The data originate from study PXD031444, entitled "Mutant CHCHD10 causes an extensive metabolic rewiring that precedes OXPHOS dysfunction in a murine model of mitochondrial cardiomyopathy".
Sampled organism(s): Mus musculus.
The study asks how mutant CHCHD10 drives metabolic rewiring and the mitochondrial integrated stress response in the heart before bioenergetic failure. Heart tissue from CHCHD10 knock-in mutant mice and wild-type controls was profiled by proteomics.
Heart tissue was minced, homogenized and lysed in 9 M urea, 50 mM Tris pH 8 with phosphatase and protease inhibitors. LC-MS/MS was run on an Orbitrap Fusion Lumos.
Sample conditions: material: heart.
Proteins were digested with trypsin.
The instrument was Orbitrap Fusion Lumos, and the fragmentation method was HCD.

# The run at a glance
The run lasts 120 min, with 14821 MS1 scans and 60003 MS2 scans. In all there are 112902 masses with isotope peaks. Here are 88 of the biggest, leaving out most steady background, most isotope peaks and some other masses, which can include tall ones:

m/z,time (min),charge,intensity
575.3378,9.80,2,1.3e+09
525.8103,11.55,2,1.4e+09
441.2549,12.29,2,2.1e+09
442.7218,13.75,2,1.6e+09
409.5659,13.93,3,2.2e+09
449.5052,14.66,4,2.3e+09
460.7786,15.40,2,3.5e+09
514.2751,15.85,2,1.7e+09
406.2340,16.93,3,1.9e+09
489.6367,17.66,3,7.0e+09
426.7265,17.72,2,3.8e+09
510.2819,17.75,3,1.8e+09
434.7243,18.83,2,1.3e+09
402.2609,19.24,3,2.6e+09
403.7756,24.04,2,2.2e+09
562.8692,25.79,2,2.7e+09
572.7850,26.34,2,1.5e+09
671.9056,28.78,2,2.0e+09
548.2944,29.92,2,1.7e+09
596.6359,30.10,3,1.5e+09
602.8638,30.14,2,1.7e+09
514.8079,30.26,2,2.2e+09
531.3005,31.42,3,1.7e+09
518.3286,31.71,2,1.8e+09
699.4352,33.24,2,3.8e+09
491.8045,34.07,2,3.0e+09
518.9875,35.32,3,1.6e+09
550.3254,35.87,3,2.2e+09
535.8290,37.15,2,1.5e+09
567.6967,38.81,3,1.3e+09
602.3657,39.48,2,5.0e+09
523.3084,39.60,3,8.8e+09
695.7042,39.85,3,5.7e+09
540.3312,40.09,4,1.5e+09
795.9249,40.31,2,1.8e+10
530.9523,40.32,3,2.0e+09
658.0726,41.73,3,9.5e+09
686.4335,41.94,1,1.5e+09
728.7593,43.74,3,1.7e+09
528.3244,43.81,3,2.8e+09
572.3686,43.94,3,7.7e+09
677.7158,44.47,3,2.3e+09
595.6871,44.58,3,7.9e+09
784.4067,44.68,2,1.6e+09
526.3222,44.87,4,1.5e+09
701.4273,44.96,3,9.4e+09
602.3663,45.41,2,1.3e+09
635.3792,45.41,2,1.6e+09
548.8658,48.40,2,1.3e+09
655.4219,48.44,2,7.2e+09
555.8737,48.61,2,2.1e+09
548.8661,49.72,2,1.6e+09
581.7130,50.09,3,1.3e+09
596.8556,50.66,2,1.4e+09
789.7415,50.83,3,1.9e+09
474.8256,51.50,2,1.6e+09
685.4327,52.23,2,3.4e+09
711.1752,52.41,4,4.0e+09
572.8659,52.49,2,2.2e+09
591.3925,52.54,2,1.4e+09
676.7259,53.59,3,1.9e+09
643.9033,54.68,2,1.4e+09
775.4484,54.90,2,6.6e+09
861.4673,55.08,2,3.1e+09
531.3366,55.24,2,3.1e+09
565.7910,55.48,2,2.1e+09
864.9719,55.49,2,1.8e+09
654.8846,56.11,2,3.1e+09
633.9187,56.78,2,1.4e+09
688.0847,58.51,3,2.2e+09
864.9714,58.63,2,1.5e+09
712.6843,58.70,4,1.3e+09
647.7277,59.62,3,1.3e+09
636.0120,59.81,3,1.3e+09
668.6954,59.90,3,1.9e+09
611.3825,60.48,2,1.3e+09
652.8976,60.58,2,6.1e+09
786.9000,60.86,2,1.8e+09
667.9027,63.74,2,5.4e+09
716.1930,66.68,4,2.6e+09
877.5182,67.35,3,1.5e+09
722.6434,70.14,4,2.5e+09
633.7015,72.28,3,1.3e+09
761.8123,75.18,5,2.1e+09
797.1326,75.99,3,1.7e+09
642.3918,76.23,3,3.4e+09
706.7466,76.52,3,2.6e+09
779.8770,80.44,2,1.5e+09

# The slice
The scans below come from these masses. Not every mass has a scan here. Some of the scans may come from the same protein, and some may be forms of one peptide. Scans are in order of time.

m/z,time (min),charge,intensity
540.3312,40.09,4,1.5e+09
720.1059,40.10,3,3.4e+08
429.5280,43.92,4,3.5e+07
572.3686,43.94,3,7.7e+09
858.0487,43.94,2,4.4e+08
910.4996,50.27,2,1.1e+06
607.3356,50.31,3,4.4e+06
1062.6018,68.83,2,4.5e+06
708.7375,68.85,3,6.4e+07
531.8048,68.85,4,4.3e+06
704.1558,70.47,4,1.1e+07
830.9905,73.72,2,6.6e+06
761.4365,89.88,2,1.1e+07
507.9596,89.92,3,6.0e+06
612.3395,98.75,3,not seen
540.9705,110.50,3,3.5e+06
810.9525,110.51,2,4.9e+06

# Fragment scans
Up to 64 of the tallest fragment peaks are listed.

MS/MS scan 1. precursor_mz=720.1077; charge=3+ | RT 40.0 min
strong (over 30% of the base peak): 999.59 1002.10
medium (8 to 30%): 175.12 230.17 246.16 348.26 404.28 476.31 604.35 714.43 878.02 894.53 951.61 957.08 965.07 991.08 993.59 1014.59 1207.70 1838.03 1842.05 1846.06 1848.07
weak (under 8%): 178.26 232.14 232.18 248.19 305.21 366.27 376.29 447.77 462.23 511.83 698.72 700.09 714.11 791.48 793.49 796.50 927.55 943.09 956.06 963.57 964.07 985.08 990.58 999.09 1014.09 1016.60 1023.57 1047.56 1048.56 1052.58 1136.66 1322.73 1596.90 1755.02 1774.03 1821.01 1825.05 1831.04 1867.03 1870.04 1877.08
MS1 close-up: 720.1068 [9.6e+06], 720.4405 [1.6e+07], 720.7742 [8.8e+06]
What it could be:
#1 [TMTpro]-VK[TMTpro]DALEK[TMTpro]SEAR (confidence 0.99)
Source protein: Myosin-6 (Myh6, Q02566) (or a close relative)
Fragment annotation:
175.12	y1
246.16	y2
305.21	intact tag
376.29	a1
404.28	b1
447.77	y5^2
462.23	y4
476.31	b3^2
511.83	b4^2
604.35	y8^2
714.11	prec-18^3
714.43	prec-17^3
878.02	y10^2
894.53	y5
951.61	b3
957.08	b9^2
1023.57	y6
1136.66	y7
1207.70	y8
1322.73	y9
1755.02	y10

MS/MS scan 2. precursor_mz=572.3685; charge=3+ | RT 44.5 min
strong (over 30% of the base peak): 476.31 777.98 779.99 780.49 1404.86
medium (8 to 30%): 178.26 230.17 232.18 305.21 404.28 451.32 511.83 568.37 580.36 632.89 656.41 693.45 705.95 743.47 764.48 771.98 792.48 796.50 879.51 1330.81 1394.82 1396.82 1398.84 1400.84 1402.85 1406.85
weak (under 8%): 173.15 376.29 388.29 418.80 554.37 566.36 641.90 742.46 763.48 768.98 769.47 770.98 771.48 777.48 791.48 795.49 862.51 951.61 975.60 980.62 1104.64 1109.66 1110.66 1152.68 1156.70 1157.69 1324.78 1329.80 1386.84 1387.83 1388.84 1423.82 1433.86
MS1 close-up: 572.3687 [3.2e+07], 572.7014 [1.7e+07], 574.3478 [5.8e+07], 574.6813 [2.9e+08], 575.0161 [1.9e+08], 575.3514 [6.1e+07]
Against scan 1, the neutral mass is about 443.22 Da lighter. Shared peaks include that scan's b1, b3, b3^2 and b4^2. Shifted by that mass: scan 1's y5 to 451.32 (y1 here), y6 to 580.36 (y2 here), y7 to 693.45 (y3 here), y8 to 764.48 (y4 here), y9 to 879.51 (y5 here).
What it could be:
#1 [TMTpro]-VK[TMTpro]DALEK[TMTpro] (confidence 0.99)
Source protein: Myosin-6 (Myh6, Q02566) (or a close relative)
Fragment annotation:
305.21	intact tag
376.29	a1
404.28	b1
418.80	b2^2
451.32	y1
476.31	b3^2
511.83	b4^2
566.36	prec-18^3
568.37	b5^2
580.36	y2
632.89	b6^2
656.41	y6^2
693.45	y3
764.48	y4
879.51	y5
951.61	b3

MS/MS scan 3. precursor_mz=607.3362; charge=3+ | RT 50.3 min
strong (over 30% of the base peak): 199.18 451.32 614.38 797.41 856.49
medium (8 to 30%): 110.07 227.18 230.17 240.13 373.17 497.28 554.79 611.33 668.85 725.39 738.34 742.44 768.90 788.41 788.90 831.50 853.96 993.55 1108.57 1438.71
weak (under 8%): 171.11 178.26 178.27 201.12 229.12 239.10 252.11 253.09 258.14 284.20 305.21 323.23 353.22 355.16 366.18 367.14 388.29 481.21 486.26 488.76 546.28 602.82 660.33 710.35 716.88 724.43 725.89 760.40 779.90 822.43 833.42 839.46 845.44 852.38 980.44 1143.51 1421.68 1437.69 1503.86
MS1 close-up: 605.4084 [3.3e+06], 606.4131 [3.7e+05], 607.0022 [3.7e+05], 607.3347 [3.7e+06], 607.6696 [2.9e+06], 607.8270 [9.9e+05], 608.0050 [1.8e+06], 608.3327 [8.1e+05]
What it could be:
#1 LLGSLDIDHNQYK[TMTpro] (confidence 0.99)
Source protein: Myosin-6 (Myh6, Q02566) (or a close relative)
Fragment annotation:
110.07	immonium H
171.11	internal LG
199.18	a2
201.12	internal SL
227.18	b2
229.12	internal LD
240.13	internal LGS-18
252.11	internal HN
253.09	internal DH
258.14	internal LGS
284.20	b3
305.21	intact tag
353.22	b4-18
366.18	internal IDH
367.14	internal DHN
373.17	internal GSLD
451.32	y1
481.21	internal DIDH
488.76	y5-17^2
497.28	y5^2
546.28	y6-17^2
554.79	y6^2
602.82	y7-17^2
611.33	y7^2
614.38	y2
660.33	y8-17^2
668.85	y8^2
716.88	y9-17^2
724.43	y3-18
725.39	y9^2
742.44	y3
760.40	y10-17^2
768.90	y10^2
788.41	y11-18^2
788.90	y11-17^2
797.41	y11^2
839.46	y4-17
845.44	y12-17^2
853.96	y12^2
856.49	y4
993.55	y5
1108.57	y6

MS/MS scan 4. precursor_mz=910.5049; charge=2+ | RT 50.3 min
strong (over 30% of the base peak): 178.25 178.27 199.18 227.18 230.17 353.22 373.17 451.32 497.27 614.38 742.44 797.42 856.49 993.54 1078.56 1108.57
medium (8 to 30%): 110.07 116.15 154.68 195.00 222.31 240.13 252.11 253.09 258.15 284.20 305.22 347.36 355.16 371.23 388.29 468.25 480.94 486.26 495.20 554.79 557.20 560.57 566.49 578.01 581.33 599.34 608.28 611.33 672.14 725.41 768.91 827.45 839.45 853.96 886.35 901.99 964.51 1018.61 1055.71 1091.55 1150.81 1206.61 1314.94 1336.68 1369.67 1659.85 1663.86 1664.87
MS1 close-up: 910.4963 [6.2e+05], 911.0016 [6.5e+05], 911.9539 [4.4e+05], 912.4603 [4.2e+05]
Same neutral mass as scan 3, at another charge and at about the same time. The peaks in common include scan 3's y4, y5, y6, y6^2, y7^2, y10^2, y11^2 and y12^2.
What it could be:
#1 LLGSLDIDHNQYK[TMTpro] (confidence 0.90)
Source protein: Myosin-6 (Myh6, Q02566) (or a close relative)
Fragment annotation:
110.07	immonium H
199.18	a2
227.18	b2
240.13	internal LGS-18
252.11	internal HN
253.09	internal DH
258.15	internal LGS
284.20	b3
305.22	intact tag
353.22	b4-18
371.23	b4
373.17	internal GSLD
451.32	y1
495.20	internal DHNQ
554.79	y6^2
581.33	b6-18
599.34	b6
611.33	y7^2
614.38	y2
725.41	y3-17
742.44	y3
768.91	y10^2
797.42	y11^2
827.45	b8
853.96	y12^2
856.49	y4
901.99	prec-17^2
964.51	b9
993.54	y5
1078.56	b10
1091.55	y6-17
1108.57	y6
1206.61	b11
1336.68	y8
1369.67	b12

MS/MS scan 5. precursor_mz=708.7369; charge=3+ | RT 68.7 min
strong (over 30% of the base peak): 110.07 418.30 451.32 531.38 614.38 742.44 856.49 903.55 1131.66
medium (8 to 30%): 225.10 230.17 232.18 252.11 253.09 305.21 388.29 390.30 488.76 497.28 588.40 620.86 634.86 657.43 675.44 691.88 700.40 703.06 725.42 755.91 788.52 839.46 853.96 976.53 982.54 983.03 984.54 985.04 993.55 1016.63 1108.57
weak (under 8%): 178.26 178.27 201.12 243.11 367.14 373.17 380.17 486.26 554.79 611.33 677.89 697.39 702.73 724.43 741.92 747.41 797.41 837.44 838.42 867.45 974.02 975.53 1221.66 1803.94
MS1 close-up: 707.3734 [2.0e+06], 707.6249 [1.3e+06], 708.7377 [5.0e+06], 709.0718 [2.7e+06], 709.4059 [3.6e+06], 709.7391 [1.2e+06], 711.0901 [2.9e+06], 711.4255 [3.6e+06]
Against scan 4, this peptide measures about 304.19 Da heavier. The peaks in common include that scan's y3, y4, y5, y6, y6^2, y7^2, y11^2 and y12^2. Shifted by that mass: that scan's b2 to 531.38, b3 to 588.40, b4 to 675.44, b6 to 903.55, b8 to 1131.66.
What it could be:
#1 [TMTpro]-LLGSLDIDHNQYK[TMTpro] (confidence 0.99)
Source protein: Myosin-6 (Myh6, Q02566) (or a close relative)
Fragment annotation:
110.07	immonium H
201.12	internal SL
225.10	internal DH-28
243.11	internal NQ
252.11	internal HN
253.09	internal DH
305.21	intact tag
367.14	internal DHN
373.17	internal GSLD
380.17	internal HNQ
390.30	a1
418.30	b1
451.32	y1
488.76	y5-17^2
497.28	y5^2
531.38	b2
554.79	y6^2
588.40	b3
611.33	y7^2
614.38	y2
634.86	b9^2
657.43	b4-18
675.44	b4
691.88	b10^2
702.73	prec-18^3
703.06	prec-17^3
724.43	y3-18
725.42	y3-17
742.44	y3
747.41	b11-17^2
755.91	b11^2
788.52	b5
797.41	y11^2
837.44	b12^2
839.46	y4-17
853.96	y12^2
856.49	y4
903.55	b6
993.55	y5
1016.63	b7
1108.57	y6
1131.66	b8
1221.66	y7

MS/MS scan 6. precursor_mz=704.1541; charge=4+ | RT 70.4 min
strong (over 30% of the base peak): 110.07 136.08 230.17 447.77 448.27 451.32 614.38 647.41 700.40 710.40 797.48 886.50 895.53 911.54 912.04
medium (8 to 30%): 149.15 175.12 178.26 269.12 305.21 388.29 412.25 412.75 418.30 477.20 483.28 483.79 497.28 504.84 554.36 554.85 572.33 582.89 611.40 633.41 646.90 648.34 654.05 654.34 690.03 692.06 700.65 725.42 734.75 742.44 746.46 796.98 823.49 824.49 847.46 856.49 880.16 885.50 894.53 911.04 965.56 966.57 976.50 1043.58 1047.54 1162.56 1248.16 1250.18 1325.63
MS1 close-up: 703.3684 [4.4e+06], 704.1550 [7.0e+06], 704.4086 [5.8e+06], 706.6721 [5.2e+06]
Relative to scan 5, this peptide measures about 689.40 Da heavier. Shared peaks include that scan's y1, y2, y3, y4 and y5^2.
What it could be:
#1 [TMTpro]-GAEK[TMTpro]LLGSLDIDHNQYK[TMTpro] (confidence 0.90)
Source protein: Myosin-6 (Myh6, Q02566) (or a close relative)
Fragment annotation:
110.07	immonium H
136.08	immonium Y
305.21	intact tag
451.32	y1
497.28	y5^2
614.38	y2
725.42	y3-17
742.44	y3
796.98	b10^2
856.49	y4
911.04	b12^2

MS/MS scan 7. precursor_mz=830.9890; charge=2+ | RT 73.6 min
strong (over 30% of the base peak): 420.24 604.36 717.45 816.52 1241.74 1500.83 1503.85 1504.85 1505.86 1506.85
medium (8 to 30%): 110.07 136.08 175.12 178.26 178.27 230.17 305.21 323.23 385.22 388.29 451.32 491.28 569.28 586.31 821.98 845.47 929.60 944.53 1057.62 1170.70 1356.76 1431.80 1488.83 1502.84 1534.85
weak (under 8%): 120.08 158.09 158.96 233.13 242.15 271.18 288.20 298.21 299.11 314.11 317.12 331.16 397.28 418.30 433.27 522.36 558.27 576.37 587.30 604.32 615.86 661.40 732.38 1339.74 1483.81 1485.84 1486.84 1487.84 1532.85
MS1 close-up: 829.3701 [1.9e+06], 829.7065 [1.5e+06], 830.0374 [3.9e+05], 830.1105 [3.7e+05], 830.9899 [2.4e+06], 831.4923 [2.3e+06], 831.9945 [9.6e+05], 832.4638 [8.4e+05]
What it could be:
#1 [TMTpro]-DALLVIQW[Oxidation]NIR (confidence 0.75)
Source protein: Myosin-6 (Myh6, Q02566), if the peptide is right
Fragment annotation:
158.09	y1-17
175.12	y1
242.15	internal IQ
271.18	y2-17
288.20	y2
298.21	internal ALL
305.21	intact tag
317.12	internal W[Oxidation]N
385.22	y3-17
397.28	internal ALLV
420.24	b1
491.28	b2
558.27	internal IQW[Oxidation]N
576.37	a3
586.31	y4-18
587.30	y4-17
604.32	y4
604.36	b3
717.45	b4
732.38	y5
816.52	b5
821.98	prec-18^2
845.47	y6
929.60	b6
944.53	y7
1057.62	y8
1170.70	y9
1241.74	y10

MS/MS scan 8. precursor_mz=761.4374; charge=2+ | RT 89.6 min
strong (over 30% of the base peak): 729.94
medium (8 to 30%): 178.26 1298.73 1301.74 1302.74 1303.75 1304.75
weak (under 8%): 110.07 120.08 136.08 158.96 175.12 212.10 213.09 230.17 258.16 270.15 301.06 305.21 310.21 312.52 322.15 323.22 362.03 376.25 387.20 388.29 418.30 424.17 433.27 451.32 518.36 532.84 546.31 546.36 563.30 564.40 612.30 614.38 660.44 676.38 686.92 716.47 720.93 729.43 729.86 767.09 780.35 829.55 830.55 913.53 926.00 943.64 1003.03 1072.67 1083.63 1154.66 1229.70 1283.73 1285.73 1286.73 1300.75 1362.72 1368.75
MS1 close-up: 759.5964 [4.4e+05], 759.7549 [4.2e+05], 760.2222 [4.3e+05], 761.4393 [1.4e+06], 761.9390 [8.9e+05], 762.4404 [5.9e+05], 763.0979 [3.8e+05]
What it could be:
#1 [TMTpro]-AGLLGLLEEM[Oxidation]R (confidence 0.90)
Source protein: Myosin-6 (Myh6, Q02566) (or a close relative)
Fragment annotation:
175.12	y1
258.16	y2-64
305.21	intact tag
322.15	y2
376.25	b1
387.20	y3-64
433.27	b2
518.36	a3
546.36	b3
716.47	b5
729.43	prec-64^2
829.55	b6

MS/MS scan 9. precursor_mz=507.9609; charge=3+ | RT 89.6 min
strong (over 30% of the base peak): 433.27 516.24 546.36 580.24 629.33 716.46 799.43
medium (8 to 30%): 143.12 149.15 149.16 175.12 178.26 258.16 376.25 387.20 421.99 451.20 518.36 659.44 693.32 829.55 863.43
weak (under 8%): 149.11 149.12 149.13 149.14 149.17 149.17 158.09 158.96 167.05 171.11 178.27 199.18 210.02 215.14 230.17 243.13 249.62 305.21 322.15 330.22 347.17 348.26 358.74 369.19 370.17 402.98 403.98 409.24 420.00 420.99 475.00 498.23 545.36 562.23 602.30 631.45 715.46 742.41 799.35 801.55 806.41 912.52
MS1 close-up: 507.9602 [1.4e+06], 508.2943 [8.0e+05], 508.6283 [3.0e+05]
Same neutral mass as scan 8, at another charge and at about the same time. The peaks in common include scan 8's b1, b2, b3, b5, b6, y1 and y2.
What it could be:
#1 [TMTpro]-AGLLGLLEEM[Oxidation]R (confidence 0.99)
Source protein: Myosin-6 (Myh6, Q02566) (or a close relative)
Fragment annotation:
143.12	internal GL-28
158.09	y1-17
171.11	internal GL
175.12	y1
215.14	internal LE-28
243.13	internal LE
258.16	y2-64
305.21	intact tag
322.15	y2
347.17	y5^2
348.26	a1
376.25	b1
387.20	y3-64
433.27	b2
451.20	y3
516.24	y4-64
518.36	a3
546.36	b3
562.23	y4-18
580.24	y4
629.33	y5-64
631.45	a4
659.44	b4
693.32	y5
716.46	b5
742.41	y6-64
799.43	y7-64
801.55	a6
806.41	y6
829.55	b6
863.43	y7
912.52	y8-64

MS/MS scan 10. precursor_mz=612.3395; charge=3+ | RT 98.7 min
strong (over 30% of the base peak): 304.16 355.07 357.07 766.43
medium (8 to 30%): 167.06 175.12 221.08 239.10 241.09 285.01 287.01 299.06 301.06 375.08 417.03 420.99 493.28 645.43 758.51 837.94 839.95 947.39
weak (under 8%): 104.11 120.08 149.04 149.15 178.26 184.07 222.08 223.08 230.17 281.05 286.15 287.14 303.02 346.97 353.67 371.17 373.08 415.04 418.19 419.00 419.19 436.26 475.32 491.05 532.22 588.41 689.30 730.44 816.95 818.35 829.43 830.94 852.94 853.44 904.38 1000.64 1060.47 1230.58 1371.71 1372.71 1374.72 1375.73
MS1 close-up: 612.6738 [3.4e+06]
What it could be:
#1 [TMTpro]-GLLGLLEEMRDER (confidence 0.99)
Source protein: Myosin-6 (Myh6, Q02566) (or a close relative)
Fragment annotation:
175.12	y1
286.15	y2-18
287.14	y2-17
304.16	y2
353.67	y5^2
418.19	y6^2
419.19	y3
475.32	b2
532.22	internal EMRD
588.41	b3
645.43	b4
689.30	y5-17
758.51	b5
766.43	b11^2
818.35	y6-17
947.39	y7-17
1000.64	b7
1060.47	y8-17
1230.58	y10-17

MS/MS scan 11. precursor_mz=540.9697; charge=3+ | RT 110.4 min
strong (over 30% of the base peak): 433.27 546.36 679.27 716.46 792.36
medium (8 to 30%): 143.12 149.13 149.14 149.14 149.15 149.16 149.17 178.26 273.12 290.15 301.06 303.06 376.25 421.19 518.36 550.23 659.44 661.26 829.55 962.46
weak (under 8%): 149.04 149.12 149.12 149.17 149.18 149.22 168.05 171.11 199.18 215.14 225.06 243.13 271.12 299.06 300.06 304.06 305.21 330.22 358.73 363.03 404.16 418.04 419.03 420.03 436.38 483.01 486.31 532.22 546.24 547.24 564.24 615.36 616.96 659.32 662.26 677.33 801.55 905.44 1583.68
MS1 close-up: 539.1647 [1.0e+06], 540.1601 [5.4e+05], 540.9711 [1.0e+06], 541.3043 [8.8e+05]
Compared with scan 9, this peptide measures about 99.03 Da heavier. Shared peaks include that scan's b1, b2, b3, b4, b5 and b6. Shifted by that mass: scan 9's y2 to 421.19 (y3 here), y3 to 550.23 (y4 here), y4 to 679.27 (y5 here), y5 to 792.36 (y6 here), y6 to 905.44 (y7 here).
What it could be:
#1 [TMTpro]-AGLLGLLEEMRD (confidence 0.99)
Source protein: Myosin-6 (Myh6, Q02566) (or a close relative)
Fragment annotation:
143.12	internal GL-28
171.11	internal GL
215.14	internal LE-28
243.13	internal LE
273.12	y2-17
290.15	y2
305.21	intact tag
376.25	b1
404.16	y3-17
421.19	y3
433.27	b2
518.36	a3
532.22	y4-18
546.36	b3
550.23	y4
659.44	b4
661.26	y5-18
679.27	y5
716.46	b5
792.36	y6
801.55	a6
829.55	b6
905.44	y7
962.46	y8

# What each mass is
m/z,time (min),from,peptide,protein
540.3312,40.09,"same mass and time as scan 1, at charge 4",[TMTpro]-VK[TMTpro]DALEK[TMTpro]SEAR,Myh6 (or a close relative)
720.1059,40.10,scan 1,[TMTpro]-VK[TMTpro]DALEK[TMTpro]SEAR,Myh6 (or a close relative)
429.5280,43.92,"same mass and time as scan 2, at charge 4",[TMTpro]-VK[TMTpro]DALEK[TMTpro],Myh6 (or a close relative)
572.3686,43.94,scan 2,[TMTpro]-VK[TMTpro]DALEK[TMTpro],Myh6 (or a close relative)
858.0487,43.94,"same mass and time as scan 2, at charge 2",[TMTpro]-VK[TMTpro]DALEK[TMTpro],Myh6 (or a close relative)
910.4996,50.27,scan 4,LLGSLDIDHNQYK[TMTpro],Myh6 (or a close relative)
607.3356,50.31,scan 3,LLGSLDIDHNQYK[TMTpro],Myh6 (or a close relative)
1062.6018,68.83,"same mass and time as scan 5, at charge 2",[TMTpro]-LLGSLDIDHNQYK[TMTpro],Myh6 (or a close relative)
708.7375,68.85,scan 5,[TMTpro]-LLGSLDIDHNQYK[TMTpro],Myh6 (or a close relative)
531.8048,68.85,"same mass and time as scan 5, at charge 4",[TMTpro]-LLGSLDIDHNQYK[TMTpro],Myh6 (or a close relative)
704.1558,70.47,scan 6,[TMTpro]-GAEK[TMTpro]LLGSLDIDHNQYK[TMTpro],Myh6 (or a close relative)
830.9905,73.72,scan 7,[TMTpro]-DALLVIQW[Oxidation]NIR (uncertain),"Myh6, if the peptide is right"
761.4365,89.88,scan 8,[TMTpro]-AGLLGLLEEM[Oxidation]R,Myh6 (or a close relative)
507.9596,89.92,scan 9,[TMTpro]-AGLLGLLEEM[Oxidation]R,Myh6 (or a close relative)
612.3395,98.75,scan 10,[TMTpro]-GLLGLLEEMRDER,Myh6 (or a close relative)
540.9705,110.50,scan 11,[TMTpro]-AGLLGLLEEMRD,Myh6 (or a close relative)
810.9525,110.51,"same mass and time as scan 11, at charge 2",[TMTpro]-AGLLGLLEEMRD,Myh6 (or a close relative)

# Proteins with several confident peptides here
- Scans 1, 2, 3, 4, 5, 6, 8, 9, 10 and 11: 7 peptides of Myosin-6 (Myh6, Q02566). These scans cover residues 743-759, 769-782 and 861-871 of its 1938 residues. Each could also come from a close relative. Scan 7 may belong here too.